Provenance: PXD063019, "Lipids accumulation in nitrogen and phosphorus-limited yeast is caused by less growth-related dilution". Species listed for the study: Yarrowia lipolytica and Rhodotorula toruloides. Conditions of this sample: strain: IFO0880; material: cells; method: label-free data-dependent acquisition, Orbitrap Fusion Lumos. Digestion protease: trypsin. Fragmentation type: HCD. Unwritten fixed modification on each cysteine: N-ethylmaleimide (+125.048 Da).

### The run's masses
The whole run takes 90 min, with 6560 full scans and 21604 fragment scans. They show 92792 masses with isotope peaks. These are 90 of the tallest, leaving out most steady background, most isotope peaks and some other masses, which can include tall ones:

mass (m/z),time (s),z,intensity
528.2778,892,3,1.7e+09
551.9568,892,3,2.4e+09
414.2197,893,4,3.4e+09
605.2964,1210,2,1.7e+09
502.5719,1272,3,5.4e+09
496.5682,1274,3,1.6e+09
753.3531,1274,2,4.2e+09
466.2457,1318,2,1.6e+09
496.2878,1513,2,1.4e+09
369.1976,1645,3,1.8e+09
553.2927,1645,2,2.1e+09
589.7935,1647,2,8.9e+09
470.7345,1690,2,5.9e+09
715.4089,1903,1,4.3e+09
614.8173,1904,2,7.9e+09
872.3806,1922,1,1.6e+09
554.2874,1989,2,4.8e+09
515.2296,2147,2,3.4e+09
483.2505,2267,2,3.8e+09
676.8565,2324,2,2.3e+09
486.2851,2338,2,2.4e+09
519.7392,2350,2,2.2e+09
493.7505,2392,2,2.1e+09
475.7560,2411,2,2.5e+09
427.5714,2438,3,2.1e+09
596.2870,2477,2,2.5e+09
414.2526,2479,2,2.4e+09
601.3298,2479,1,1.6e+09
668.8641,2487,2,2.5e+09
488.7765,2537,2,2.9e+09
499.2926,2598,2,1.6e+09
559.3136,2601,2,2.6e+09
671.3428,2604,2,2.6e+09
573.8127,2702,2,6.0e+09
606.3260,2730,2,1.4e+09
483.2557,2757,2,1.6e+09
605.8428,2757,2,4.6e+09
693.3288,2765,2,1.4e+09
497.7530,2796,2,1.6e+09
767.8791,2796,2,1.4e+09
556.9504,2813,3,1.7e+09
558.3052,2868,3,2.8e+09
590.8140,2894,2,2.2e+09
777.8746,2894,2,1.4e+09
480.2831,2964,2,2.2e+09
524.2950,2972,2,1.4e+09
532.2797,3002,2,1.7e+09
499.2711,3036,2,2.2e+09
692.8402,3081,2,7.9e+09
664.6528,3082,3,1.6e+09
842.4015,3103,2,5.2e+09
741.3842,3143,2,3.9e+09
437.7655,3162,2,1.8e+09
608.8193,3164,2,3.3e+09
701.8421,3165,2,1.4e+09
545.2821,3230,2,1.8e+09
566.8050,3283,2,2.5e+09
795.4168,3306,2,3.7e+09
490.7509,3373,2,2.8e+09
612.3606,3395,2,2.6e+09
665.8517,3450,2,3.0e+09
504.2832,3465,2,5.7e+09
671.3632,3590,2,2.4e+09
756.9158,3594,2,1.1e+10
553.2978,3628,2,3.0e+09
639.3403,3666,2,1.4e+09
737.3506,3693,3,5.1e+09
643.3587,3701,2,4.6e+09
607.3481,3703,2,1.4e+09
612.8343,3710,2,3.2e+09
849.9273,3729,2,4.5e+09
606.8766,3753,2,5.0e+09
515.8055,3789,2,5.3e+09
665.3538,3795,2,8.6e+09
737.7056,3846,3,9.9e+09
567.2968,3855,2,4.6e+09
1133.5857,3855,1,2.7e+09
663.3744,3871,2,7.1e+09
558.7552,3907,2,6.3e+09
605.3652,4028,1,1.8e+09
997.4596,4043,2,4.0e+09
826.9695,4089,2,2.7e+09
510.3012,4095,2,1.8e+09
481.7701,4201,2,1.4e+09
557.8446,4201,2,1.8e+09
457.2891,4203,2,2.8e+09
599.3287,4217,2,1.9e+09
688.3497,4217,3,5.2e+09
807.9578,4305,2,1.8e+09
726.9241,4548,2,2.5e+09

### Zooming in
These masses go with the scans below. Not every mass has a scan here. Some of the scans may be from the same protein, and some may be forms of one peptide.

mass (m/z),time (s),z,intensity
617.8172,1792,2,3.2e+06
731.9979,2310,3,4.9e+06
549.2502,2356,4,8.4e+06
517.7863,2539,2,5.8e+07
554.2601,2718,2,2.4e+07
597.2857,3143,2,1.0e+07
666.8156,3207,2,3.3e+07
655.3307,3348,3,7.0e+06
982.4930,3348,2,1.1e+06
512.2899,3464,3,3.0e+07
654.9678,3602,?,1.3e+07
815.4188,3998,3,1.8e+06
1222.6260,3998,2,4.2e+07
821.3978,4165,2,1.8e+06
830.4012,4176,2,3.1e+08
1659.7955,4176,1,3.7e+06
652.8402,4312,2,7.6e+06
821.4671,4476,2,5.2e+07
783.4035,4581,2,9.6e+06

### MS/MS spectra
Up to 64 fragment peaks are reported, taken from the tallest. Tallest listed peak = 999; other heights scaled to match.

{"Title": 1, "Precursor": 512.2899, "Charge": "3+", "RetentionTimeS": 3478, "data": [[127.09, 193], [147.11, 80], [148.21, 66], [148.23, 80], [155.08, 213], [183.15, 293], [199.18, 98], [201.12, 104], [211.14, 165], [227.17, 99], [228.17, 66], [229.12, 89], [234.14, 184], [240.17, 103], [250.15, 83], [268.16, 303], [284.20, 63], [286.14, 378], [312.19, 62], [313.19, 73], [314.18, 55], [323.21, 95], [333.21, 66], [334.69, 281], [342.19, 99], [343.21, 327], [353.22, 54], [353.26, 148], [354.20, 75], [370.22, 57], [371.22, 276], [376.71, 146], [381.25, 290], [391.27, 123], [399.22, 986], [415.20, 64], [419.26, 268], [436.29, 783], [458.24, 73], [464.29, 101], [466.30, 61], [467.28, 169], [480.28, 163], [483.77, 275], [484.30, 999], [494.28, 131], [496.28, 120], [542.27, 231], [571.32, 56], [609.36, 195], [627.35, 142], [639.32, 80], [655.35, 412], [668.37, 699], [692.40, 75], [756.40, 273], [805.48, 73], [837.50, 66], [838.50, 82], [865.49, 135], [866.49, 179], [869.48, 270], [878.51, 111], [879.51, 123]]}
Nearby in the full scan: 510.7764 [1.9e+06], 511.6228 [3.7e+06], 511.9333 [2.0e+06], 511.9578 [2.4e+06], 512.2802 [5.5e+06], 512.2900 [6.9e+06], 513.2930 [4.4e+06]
Sequences that fit:
1) ARGEQIPIPLDPAR isolated at M+2, 99%
Labelled peaks:
y6²⁺	334.69
y3	343.21
b7²⁺	376.71
y4	458.24
b5	542.27
y5	571.32
a6	627.35
b6	655.35
y6	668.37
a8	837.50
a8 M+1	838.50
b8	865.49
b8 M+1	866.49
y8	878.51
y8 M+1	879.51

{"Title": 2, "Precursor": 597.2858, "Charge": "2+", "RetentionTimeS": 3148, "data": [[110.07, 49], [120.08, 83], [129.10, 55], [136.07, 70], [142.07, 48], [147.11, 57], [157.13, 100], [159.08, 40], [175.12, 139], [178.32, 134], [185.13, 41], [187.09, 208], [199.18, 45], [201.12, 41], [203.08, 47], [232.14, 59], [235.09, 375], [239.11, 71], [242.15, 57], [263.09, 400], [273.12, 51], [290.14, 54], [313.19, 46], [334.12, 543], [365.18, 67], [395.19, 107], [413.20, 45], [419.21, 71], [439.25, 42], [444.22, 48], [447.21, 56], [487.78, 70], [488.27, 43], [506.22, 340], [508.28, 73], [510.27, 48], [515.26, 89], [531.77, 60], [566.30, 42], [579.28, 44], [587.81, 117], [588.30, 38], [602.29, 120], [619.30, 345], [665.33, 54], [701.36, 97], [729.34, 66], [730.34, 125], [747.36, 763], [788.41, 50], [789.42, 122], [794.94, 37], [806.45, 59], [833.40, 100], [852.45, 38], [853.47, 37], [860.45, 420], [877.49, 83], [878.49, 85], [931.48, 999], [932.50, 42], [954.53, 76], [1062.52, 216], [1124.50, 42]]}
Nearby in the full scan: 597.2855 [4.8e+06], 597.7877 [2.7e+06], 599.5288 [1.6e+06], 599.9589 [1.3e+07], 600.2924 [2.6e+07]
Sequences that fit:
1) MMAIQLSEDR, 99%
Labelled peaks:
int AI-CO	157.13
y1	175.12
int AI	185.13
int LS	201.12
int MA	203.08
a2	235.09
int IQ	242.15
b2	263.09
y2-NH3	273.12
y2	290.14
int AIQ	313.19
b3	334.12
y6-H2O²⁺	365.18
int MAIQ	444.22
b4	447.21
y4	506.22
y9²⁺	531.77
y5	619.30
y6-H2O	729.34
y6-NH3	730.34
y6	747.36
y7	860.45
y8	931.48
y9	1062.52

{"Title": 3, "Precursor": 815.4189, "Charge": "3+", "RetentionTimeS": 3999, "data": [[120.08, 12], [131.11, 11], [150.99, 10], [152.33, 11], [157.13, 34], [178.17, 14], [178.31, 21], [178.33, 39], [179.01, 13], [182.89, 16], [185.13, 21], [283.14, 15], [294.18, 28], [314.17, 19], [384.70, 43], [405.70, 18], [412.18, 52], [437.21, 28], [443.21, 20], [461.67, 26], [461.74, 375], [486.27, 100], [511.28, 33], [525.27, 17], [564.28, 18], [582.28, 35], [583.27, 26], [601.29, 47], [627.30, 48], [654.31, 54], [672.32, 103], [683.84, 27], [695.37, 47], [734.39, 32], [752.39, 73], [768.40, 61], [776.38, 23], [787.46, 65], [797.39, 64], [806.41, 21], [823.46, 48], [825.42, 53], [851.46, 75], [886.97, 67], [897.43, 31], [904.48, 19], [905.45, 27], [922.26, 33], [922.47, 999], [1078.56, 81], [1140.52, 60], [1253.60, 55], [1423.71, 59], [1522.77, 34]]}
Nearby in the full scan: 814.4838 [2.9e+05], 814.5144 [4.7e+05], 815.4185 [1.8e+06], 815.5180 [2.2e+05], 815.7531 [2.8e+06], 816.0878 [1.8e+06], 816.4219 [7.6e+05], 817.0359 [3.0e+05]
Sequences that fit:
1) ALEESAAPGAAN[Deamidated]GLLGVPGPANPQGGK, 95%
Labelled peaks:
a2	157.13
b2	185.13
b3	314.17
y8²⁺	384.70
int PGAAN[Deamidated]	412.18
int PGPAN	437.21
b4	443.21
y10²⁺	461.74
y5	486.27
y11²⁺	511.28
b6-H2O	583.27
b6	601.29
b7-H2O	654.31
b7	672.32
y8	768.40
y9	825.42
y20²⁺	886.97
b10	897.43
y10-NH3	905.45
y10	922.47
y12	1078.56
b13	1140.52
b14	1253.60
b16	1423.71
b17	1522.77

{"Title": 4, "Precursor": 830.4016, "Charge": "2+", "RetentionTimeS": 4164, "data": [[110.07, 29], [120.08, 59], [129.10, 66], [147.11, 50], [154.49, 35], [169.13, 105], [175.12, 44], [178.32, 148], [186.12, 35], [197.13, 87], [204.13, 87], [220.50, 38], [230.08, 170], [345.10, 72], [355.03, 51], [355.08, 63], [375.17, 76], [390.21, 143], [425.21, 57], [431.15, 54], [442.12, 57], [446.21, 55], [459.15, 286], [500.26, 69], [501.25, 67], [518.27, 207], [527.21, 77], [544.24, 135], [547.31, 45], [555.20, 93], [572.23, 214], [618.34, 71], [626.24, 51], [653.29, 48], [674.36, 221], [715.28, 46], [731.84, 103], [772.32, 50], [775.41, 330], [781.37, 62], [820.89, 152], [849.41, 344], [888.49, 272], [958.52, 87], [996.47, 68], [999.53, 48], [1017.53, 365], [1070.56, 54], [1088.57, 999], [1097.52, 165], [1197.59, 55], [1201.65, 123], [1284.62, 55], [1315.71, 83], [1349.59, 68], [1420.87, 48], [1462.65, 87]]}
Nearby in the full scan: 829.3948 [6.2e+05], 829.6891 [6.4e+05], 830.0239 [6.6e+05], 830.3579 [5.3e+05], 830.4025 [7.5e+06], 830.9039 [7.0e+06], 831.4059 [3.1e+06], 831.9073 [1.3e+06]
Sequences that fit:
1) NDDNIAELTGVQWGK, 99%
Labelled peaks:
y1-H2O	129.10
y1	147.11
y2-H2O	186.12
y2	204.13
b2	230.08
b3	345.10
y3	390.21
a4	431.15
b4-NH3	442.12
b4	459.15
y4-H2O	500.26
y4-NH3	501.25
y4	518.27
a5	544.24
b5-NH3	555.20
b5	572.23
b6-NH3	626.24
y6	674.36
b7	772.32
y7	775.41
y8	888.49
y9-H2O	999.53
y9	1017.53
y10-H2O	1070.56
y10	1088.57
y11	1201.65
y12	1315.71

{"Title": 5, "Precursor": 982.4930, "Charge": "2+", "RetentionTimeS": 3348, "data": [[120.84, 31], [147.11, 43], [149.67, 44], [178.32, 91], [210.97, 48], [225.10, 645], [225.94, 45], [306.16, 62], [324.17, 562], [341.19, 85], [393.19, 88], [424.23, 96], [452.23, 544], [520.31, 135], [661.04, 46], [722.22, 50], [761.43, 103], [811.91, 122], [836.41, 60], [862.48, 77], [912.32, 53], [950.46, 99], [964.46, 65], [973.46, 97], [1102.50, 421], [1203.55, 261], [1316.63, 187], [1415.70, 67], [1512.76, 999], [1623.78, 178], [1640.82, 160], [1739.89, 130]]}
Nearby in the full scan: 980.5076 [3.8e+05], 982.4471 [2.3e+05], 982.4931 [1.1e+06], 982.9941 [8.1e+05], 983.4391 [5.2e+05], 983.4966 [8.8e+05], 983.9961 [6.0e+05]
Sequences that fit:
1) SHVQPVLTPEASECITK, 99%
Labelled peaks:
y1	147.11
b2	225.10
b3-H2O	306.16
b3	324.17
a4	424.23
b4	452.23
b7	761.43
y14-H2O²⁺	811.91
b8	862.48
y9	1102.50
y10	1203.55
y11	1316.63
y12	1415.70
y13	1512.76
y14-NH3	1623.78
y14	1640.82
y15	1739.89

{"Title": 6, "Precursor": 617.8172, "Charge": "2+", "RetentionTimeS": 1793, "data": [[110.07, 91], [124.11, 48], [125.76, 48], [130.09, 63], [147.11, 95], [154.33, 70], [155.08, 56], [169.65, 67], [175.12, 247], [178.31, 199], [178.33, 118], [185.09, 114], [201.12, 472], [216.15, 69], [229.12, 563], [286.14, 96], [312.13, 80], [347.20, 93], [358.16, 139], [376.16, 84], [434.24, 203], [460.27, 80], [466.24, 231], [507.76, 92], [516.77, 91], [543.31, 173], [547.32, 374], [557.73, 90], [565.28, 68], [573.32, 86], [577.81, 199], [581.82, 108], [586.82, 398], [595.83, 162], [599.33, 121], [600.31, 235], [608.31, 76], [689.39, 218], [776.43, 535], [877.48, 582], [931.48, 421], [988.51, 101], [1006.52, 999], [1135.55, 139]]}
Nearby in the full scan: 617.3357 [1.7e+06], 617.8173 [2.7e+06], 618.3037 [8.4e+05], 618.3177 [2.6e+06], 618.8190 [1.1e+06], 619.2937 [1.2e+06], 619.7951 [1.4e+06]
Sequences that fit:
1) VEETSAALSATR, 99%
Labelled peaks:
y1	175.12
a2	201.12
b2	229.12
y3	347.20
b3	358.16
y4	434.24
y5	547.32
y7	689.39
y8	776.43
y9	877.48
y10-H2O	988.51
y10	1006.52
y11	1135.55

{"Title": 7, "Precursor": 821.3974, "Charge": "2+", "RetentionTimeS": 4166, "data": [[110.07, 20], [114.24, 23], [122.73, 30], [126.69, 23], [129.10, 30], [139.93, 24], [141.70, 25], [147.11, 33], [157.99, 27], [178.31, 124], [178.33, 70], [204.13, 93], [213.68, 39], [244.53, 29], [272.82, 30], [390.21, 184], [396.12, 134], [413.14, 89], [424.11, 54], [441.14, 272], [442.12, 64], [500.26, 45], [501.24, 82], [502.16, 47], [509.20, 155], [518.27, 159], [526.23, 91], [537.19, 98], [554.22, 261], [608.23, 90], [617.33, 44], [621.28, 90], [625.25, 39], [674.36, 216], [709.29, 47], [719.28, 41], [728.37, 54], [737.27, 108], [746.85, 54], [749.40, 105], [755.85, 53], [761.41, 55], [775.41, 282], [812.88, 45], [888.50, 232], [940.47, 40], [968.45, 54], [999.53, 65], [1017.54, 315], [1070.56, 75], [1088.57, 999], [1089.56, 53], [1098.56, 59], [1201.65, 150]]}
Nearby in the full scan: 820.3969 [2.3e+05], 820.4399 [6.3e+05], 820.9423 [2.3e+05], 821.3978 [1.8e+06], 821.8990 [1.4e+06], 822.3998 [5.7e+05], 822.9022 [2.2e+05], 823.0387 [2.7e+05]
Sequences that fit:
1) ND[Dehydrated]DNIAELTGVQWGK, 45%
2) NDD[Dehydrated]NIAELTGVQWGK, 45%
These differ only in where the modification sits.
Labelled peaks for the leading candidate:
y1-H2O	129.10
y1	147.11
y2	204.13
y3	390.21
a4	413.14
b4-NH3	424.11
b4	441.14
y4-NH3	501.24
y4	518.27
a5	526.23
b5-NH3	537.19
b5	554.22
b6-NH3	608.23
y5	617.33
b6	625.25
y6	674.36
b7-NH3	737.27
y7	775.41
precursor-NH3²⁺	812.88
y8	888.50
y9-H2O	999.53
y9	1017.54
y10-H2O	1070.56
y10	1088.57
y11	1201.65

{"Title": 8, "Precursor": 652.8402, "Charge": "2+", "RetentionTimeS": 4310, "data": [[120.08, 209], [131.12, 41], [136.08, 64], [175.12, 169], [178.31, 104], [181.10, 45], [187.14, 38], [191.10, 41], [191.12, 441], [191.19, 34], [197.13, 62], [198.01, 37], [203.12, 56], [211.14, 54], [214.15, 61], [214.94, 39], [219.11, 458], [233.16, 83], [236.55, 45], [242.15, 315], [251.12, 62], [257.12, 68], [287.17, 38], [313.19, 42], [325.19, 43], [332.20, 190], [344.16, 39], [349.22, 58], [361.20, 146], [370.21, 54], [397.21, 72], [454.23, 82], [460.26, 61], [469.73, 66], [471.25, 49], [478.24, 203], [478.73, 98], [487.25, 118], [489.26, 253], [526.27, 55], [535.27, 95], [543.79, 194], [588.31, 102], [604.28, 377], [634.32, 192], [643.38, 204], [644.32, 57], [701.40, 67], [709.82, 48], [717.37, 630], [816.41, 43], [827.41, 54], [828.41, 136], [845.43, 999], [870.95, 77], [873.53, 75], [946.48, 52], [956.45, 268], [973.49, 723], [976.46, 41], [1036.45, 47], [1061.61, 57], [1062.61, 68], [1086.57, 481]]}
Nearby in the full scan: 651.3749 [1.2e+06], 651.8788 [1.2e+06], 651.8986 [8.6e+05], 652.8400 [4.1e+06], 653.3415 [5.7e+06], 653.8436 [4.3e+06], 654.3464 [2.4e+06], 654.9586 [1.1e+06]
Sequences that fit:
1) AFLQQLDQWR, 99%
Labelled peaks:
imm(F)	120.08
y1	175.12
a2	191.12
int LQ-CO	214.15
b2	219.11
int LQ	242.15
int QQ	257.12
b3	332.20
y2	361.20
int LQQ	370.21
b4	460.26
y7-H2O²⁺	478.24
y7-NH3²⁺	478.73
y7²⁺	487.25
y3	489.26
y8-NH3²⁺	535.27
y8²⁺	543.79
b5	588.31
y4	604.28
precursor-NH3²⁺	644.32
b6	701.40
y5	717.37
b7	816.41
y6-H2O	827.41
y6-NH3	828.41
y6	845.43
y7-NH3	956.45
y7	973.49
y8	1086.57

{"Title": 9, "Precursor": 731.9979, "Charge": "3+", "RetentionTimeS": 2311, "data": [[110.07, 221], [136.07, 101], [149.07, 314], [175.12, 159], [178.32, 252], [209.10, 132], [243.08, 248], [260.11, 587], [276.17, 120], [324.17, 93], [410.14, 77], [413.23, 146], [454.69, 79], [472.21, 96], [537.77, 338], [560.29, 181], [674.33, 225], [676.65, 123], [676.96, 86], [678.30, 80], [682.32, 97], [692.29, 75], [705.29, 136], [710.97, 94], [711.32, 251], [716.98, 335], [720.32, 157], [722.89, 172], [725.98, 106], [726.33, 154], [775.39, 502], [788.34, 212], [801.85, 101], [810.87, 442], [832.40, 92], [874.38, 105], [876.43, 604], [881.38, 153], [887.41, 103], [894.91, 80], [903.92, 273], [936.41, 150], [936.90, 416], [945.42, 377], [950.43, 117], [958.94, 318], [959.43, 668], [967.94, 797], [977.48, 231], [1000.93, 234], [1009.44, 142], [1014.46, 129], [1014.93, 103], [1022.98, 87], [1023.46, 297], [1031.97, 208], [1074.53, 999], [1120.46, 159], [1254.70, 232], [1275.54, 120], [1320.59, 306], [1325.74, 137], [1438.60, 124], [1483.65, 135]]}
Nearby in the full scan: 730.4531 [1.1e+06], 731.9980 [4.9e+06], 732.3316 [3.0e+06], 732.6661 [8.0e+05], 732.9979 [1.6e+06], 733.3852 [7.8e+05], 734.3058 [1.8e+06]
Sequences that fit:
1) M[Oxidation]QQSVHYCPTTTNFHTR isolated at M+2, 90%
Labelled peaks:
imm(H)	110.07
imm(Y)	136.07
y1	175.12
y2	276.17
int SVH	324.17
y3	413.23
y9²⁺	537.77
y4	560.29
y5	674.33
y16³⁺	682.32
y6	775.39
y12²⁺	801.85
y7	876.43
b14-H2O²⁺	881.38
y14²⁺	894.91
y15-NH3²⁺	950.43
y15²⁺	958.94
y15²⁺ M+1	959.43
y8	977.48
b16-NH3²⁺	1000.93
b16²⁺	1009.44
y16-NH3²⁺	1014.46
y16²⁺	1022.98
y9	1074.53

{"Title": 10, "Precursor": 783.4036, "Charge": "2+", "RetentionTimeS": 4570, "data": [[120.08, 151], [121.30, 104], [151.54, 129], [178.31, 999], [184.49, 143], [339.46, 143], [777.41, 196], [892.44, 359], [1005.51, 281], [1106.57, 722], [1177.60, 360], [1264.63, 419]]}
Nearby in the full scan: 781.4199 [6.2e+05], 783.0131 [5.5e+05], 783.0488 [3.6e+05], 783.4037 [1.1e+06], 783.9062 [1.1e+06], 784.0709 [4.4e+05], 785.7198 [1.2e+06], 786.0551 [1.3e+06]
Sequences that fit:
1) TSLSATIDSDLSSLR, 90%
Labelled peaks:
y7	777.41
y8	892.44
y9	1005.51
y10	1106.57
y11	1177.60
y12	1264.63

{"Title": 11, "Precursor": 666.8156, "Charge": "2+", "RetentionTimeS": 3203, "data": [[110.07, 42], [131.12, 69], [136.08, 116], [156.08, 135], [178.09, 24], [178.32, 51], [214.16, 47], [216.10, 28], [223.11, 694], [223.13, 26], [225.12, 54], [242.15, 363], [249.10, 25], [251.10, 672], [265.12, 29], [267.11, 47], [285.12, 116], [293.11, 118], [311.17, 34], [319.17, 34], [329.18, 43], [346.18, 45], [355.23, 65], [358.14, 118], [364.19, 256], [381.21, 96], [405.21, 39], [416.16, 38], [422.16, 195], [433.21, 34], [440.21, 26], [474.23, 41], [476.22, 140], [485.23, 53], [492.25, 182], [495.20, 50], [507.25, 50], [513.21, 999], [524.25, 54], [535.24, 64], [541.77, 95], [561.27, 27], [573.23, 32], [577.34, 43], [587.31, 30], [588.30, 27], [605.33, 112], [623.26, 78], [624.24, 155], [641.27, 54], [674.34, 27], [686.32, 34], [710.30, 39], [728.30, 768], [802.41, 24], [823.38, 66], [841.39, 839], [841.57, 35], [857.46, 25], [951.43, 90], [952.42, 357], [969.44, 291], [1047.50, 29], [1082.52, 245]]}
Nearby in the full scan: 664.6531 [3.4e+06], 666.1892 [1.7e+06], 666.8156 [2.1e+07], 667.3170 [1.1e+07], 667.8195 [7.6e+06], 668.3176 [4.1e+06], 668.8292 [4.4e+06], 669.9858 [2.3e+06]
Sequences that fit:
1) SYLQLSQPMEH, 99%
Labelled peaks:
imm(H)	110.07
imm(Y)	136.08
y1	156.08
int LQ-CO	214.16
int SQ	216.10
a2	223.11
int LQ	242.15
b2	251.10
y2-H2O	267.11
y2	285.12
int QLS-H2O	311.17
int QLS	329.18
b3-H2O	346.18
int LQL	355.23
int PME	358.14
b3	364.19
int YLQ	405.21
y3	416.16
b4-H2O	474.23
y8-H2O²⁺	476.22
y8²⁺	485.23
b4	492.25
y4-H2O	495.20
y4	513.21
y9²⁺	541.77
a5	577.34
b5-H2O	587.31
b5-NH3	588.30
b5	605.33
y5-H2O	623.26
y5-NH3	624.24
y5	641.27
b6-H2O	674.34
y6-H2O	710.30
y6	728.30
b7-H2O	802.41
y7-H2O	823.38
y7	841.39
y8-H2O	951.43
y8-NH3	952.42
y8	969.44
y9	1082.52

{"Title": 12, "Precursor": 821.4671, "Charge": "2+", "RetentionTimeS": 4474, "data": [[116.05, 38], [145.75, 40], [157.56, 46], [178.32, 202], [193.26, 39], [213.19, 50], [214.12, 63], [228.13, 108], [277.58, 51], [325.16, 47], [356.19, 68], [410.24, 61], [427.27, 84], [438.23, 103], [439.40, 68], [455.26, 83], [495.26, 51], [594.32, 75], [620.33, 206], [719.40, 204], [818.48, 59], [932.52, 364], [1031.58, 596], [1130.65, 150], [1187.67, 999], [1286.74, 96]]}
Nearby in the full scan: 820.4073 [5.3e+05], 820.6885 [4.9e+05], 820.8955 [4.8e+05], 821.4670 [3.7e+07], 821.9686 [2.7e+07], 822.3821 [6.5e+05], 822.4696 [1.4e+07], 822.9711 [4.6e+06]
Sequences that fit:
1) GALNVGVVNVVGSTISR, 99%
Labelled peaks:
int NV	214.12
int LN	228.13
b4	356.19
a5	427.27
b5-NH3	438.23
b5	455.26
b6-NH3	495.26
b7-NH3	594.32
y6	620.33
y7	719.40
y8	818.48
y9	932.52
y10	1031.58
y11	1130.65
y12	1187.67
y13	1286.74

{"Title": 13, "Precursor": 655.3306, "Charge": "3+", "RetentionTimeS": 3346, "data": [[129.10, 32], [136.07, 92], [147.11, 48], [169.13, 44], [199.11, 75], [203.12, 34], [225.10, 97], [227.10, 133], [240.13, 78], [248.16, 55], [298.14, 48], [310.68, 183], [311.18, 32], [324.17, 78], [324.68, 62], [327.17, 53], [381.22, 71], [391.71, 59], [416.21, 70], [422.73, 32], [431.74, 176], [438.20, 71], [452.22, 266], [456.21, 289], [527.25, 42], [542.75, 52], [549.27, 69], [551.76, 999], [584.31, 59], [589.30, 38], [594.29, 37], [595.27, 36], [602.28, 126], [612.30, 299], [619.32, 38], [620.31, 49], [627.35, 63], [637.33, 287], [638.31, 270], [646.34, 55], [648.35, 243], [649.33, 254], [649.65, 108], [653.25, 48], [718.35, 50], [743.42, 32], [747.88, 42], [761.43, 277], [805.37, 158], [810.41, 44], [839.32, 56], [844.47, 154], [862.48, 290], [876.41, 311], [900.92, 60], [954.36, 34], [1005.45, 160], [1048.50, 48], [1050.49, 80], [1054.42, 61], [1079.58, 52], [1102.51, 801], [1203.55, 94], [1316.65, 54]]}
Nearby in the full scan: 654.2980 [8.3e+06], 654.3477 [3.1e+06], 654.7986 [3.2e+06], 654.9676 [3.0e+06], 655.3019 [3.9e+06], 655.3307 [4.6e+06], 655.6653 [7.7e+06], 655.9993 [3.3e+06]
The same neutral mass as scan 5, in a different charge state and at about the same time. Shared peaks include that scan's b3, b4, b7, b8, y1, y9, y10 and y11.
Sequences that fit:
1) SHVQPVLTPEASECITK, 99%
Labelled peaks:
y1-H2O	129.10
y1	147.11
int TP	199.11
b2	225.10
int PE	227.10
y2	248.16
int PEA	298.14
b3	324.17
b6²⁺	324.68
b7²⁺	381.22
b8-H2O²⁺	422.73
b8²⁺	431.74
b4	452.22
y9-H2O²⁺	542.75
b5	549.27
y9²⁺	551.76
y4	589.30
y10²⁺	602.28
b6	648.35
precursor-H2O³⁺	649.33
precursor-NH3³⁺	649.65
y5	718.35
b7-H2O	743.42
y13-H2O²⁺	747.88
b7	761.43
y6	805.37
b8-H2O	844.47
b8	862.48
y7	876.41
b16-NH3²⁺	900.92
y8	1005.45
y9	1102.51
y10	1203.55
y11	1316.65

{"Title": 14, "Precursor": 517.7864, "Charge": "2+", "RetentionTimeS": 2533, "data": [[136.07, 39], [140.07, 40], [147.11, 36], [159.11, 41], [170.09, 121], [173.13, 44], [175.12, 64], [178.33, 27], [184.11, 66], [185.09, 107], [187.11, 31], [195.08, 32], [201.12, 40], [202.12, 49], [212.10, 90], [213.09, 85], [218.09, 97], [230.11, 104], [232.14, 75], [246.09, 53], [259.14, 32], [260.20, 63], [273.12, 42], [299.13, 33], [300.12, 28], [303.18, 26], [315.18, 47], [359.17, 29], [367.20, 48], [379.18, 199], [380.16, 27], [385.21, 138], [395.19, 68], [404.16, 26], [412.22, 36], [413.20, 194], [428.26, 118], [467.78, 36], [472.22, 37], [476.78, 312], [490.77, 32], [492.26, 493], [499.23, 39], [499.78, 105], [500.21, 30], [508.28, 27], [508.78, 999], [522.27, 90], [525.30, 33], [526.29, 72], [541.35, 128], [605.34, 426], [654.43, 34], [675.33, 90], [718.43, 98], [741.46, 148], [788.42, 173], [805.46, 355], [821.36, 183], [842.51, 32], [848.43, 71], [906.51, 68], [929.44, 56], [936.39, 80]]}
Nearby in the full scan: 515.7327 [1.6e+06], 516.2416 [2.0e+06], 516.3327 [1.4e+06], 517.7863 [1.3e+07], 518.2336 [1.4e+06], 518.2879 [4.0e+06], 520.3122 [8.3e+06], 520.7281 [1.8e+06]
Sequences that fit:
1) QTSLLIM[Oxidation]GR, 99%
Labelled peaks:
int SL-CO	173.13
y1	175.12
int SL	201.12
a2	202.12
b2-H2O	212.10
b2-NH3	213.09
b2	230.11
y2	232.14
b3-H2O	299.13
b3-NH3	300.12
y5²⁺	303.18
y3-CH4SO	315.18
y3	379.18
b4-H2O	412.22
b4-NH3	413.20
y4-CH4SO	428.26
y4	492.26
precursor-H2O²⁺	508.78
b5-H2O	525.30
b5-NH3	526.29
y5-CH4SO	541.35
y5	605.34
y6-CH4SO	654.43
y6	718.43
y7-CH4SO	741.46
y7	805.46
y8-CH4SO	842.51
y8	906.51

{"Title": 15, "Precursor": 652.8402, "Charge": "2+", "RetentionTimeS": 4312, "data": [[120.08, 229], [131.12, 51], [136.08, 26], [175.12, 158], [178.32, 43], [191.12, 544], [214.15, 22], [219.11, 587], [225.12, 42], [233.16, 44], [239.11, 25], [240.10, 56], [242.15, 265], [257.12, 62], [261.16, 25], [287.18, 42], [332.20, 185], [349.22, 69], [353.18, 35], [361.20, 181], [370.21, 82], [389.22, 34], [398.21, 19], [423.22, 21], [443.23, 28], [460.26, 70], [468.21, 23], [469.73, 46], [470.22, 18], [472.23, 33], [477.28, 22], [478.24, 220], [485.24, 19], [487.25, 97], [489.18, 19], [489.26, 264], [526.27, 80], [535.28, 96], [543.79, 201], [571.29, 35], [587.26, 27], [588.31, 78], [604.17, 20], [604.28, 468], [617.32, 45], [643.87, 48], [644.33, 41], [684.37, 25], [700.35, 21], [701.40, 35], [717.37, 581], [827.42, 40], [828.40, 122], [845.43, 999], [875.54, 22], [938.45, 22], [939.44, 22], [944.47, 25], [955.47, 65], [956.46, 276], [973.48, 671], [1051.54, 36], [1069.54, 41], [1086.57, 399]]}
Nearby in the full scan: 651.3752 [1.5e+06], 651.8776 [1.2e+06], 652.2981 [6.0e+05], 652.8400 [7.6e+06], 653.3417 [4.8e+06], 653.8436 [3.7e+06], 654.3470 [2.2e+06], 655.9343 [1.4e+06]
Same precursor as scan 8 and at about the same time. Shared peaks include that scan's y3, y4, y5, y6, y7, y7²⁺, y8 and y8²⁺.
Sequences that fit:
1) AFLQQLDQWR, 99%
Labelled peaks:
imm(F)	120.08
y1	175.12
a2	191.12
int LQ-CO	214.15
b2	219.11
int FL-CO	233.16
int LQ	242.15
int QQ	257.12
int FL	261.16
b3	332.20
y2	361.20
int LQQ	370.21
int FLQ	389.22
y6²⁺	423.22
b4-NH3	443.23
b4	460.26
y3-NH3	472.23
y7-H2O²⁺	478.24
int QQLD	485.24
y7²⁺	487.25
y3	489.26
y8-NH3²⁺	535.28
y8²⁺	543.79
b5-NH3	571.29
y4-NH3	587.26
b5	588.31
y4	604.28
y9²⁺	617.32
precursor-NH3²⁺	644.33
b6-NH3	684.37
y5-NH3	700.35
b6	701.40
y5	717.37
y6-H2O	827.42
y6-NH3	828.40
y6	845.43
y7-H2O	955.47
y7-NH3	956.46
y7	973.48
y8-NH3	1069.54
y8	1086.57

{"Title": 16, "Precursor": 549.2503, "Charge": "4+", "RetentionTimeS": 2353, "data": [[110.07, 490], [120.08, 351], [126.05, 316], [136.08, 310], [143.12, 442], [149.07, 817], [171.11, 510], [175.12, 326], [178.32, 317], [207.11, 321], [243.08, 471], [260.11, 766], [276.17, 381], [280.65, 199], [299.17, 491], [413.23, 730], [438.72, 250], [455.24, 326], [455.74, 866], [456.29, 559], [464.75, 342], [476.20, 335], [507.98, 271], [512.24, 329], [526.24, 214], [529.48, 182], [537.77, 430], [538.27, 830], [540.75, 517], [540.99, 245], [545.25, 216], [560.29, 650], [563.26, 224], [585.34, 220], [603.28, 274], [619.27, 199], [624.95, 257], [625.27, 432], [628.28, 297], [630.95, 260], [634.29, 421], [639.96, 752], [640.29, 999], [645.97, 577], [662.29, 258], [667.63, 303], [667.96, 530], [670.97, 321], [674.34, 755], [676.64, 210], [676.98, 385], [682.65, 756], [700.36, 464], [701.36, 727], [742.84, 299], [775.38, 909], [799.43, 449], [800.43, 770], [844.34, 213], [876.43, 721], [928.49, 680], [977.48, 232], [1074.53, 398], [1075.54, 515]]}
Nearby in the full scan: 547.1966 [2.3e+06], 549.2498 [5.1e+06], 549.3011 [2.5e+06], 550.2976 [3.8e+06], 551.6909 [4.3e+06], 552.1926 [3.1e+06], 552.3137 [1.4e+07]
Sequences that fit:
1) MQQSVH[Oxidation]YCPTTTNFHTR isolated at M+2, 98%
Labelled peaks:
imm(H)	110.07
imm(F)	120.08
imm(Y)	136.08
y1	175.12
y3²⁺	207.11
b2-NH3	243.08
b2	260.11
y2	276.17
y4²⁺	280.65
y3	413.23
y7²⁺	438.72
y9²⁺	537.77
y9²⁺ M+1	538.27
y4	560.29
y5	674.34
y6	775.38
y7	876.43
y8	977.48
y9	1074.53
y9 M+1	1075.54

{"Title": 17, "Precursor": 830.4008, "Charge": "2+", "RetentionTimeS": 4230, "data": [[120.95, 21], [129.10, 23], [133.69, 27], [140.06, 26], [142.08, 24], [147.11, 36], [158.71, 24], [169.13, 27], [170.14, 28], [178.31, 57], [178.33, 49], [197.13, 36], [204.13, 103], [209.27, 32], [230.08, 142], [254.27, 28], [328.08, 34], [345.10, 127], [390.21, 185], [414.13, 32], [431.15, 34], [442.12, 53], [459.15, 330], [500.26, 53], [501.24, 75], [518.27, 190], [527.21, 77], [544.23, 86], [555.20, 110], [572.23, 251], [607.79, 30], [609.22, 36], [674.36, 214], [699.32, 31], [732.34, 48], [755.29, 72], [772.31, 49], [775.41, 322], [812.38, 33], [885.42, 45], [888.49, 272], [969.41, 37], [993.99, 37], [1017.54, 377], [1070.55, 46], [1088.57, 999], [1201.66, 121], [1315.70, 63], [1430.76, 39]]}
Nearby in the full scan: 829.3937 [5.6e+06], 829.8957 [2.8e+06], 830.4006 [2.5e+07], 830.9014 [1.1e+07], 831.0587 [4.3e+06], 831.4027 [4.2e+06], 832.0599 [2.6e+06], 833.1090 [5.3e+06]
The same precursor as scan 4. The peaks in common include that scan's y4, y6, y7, y8, y9, y10, y11 and y12.
Sequences that fit:
1) NDDNIAELTGVQWGK, 99%
Labelled peaks:
y1-H2O	129.10
y1	147.11
y2	204.13
b2	230.08
b3-NH3	328.08
b3	345.10
y3	390.21
a4	431.15
b4-NH3	442.12
b4	459.15
y9-H2O²⁺	500.26
y4-NH3	501.24
y4	518.27
a5	544.23
b5-NH3	555.20
b5	572.23
y6	674.36
b7-NH3	755.29
b7	772.31
y7	775.41
y8	888.49
b9-NH3	969.41
y9	1017.54
y10	1088.57
y11	1201.66
y12	1315.70

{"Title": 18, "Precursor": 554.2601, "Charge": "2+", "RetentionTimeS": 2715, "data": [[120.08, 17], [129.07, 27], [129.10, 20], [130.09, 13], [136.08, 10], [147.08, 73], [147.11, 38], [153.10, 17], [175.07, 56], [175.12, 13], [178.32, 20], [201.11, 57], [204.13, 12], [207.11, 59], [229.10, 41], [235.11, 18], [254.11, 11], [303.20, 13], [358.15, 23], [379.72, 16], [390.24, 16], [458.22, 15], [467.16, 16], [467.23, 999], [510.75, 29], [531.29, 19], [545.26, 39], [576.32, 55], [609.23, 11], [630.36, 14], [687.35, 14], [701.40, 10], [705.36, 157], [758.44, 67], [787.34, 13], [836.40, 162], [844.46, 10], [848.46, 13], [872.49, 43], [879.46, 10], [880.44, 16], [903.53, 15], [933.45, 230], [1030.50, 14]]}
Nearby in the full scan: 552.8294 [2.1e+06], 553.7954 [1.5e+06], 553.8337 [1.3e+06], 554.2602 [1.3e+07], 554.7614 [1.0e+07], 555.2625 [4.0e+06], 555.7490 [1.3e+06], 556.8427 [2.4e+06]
Sequences that fit:
1) SSPMEWSGVK, 99%
Labelled peaks:
y1-H2O	129.10
y1-NH3	130.09
a2	147.08
y1	147.11
b2	175.07
int PM-CO	201.11
int PM	229.10
b3-H2O	254.11
y3	303.20
int PME	358.15
y4	390.24
y8-H2O²⁺	458.22
y8²⁺	467.23
y9²⁺	510.75
precursor-H2O²⁺	545.26
y5	576.32
y6-H2O	687.35
y6	705.36
y7	836.40
y8	933.45

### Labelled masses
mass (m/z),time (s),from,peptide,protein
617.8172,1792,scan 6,VEETSAALSATR,Pre-mRNA-processing factor 19 (A0A0K3C7T7)
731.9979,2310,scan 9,M[Oxidation]QQSVHYCPTTTNFHTR isolated at M+2,a variant or close relative of D-fructose-6-phosphate amidotransferase (A0A511KC35)
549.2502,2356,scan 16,MQQSVH[Oxidation]YCPTTTNFHTR isolated at M+2,a variant or close relative of D-fructose-6-phosphate amidotransferase (A0A511KC35)
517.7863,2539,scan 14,QTSLLIM[Oxidation]GR,D-fructose-6-phosphate amidotransferase (A0A511KC35)
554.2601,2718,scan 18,SSPMEWSGVK,Fungal specific transcription factor domain-domain containing protein (A0A0K3CJF2)
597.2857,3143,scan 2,MMAIQLSEDR,D-fructose-6-phosphate amidotransferase (A0A511KC35)
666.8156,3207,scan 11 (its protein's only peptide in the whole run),SYLQLSQPMEH,Actin-related protein 2 (A0A0K3CMH8) (rests on one peptide)
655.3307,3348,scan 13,SHVQPVLTPEASECITK,D-fructose-6-phosphate amidotransferase (A0A511KC35)
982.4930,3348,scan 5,SHVQPVLTPEASECITK,D-fructose-6-phosphate amidotransferase (A0A511KC35)
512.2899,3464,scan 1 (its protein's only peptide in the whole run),ARGEQIPIPLDPAR isolated at M+2,Chloride channel protein (A0A0K3C6I8) (rests on one peptide)
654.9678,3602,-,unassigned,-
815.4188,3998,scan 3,ALEESAAPGAAN[Deamidated]GLLGVPGPANPQGGK,a variant or close relative of D-fructose-6-phosphate amidotransferase (A0A511KC35)
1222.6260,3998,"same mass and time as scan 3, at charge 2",ALEESAAPGAAN[Deamidated]GLLGVPGPANPQGGK,a variant or close relative of D-fructose-6-phosphate amidotransferase (A0A511KC35)
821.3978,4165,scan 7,ND[Dehydrated]DNIAELTGVQWGK (site uncertain),Pre-mRNA-processing factor 19 (A0A0K3C7T7)
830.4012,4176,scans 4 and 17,NDDNIAELTGVQWGK,Pre-mRNA-processing factor 19 (A0A0K3C7T7)
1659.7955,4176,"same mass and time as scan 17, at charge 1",NDDNIAELTGVQWGK,Pre-mRNA-processing factor 19 (A0A0K3C7T7)
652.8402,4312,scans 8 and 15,AFLQQLDQWR,Fungal specific transcription factor domain-domain containing protein (A0A0K3CJF2)
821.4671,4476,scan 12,GALNVGVVNVVGSTISR,D-fructose-6-phosphate amidotransferase (A0A511KC35)
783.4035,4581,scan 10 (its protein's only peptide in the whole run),TSLSATIDSDLSSLR,SWI5-dependent HO expression protein 3 (A0A2T0A3B5) (rests on one peptide)

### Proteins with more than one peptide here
- Scans 2, 3, 5, 9, 12, 13, 14 and 16: 6 peptides of D-fructose-6-phosphate amidotransferase (Rt10032_c03g1513, A0A511KC35) or of its close relatives.
- Scans 4, 6, 7 and 17: 2 peptides of Pre-mRNA-processing factor 19 (FGENESH: predicted gene_1.769, A0A0K3C7T7). These scans cover residues 176-187 and 493-507 of its 1389 residues.
- Scans 8, 15 and 18: 2 peptides of Fungal specific transcription factor domain-domain containing protein (FGENESH: predicted gene_11.131, A0A0K3CJF2). These scans cover residues 356-365 and 755-764 of its 1159 residues.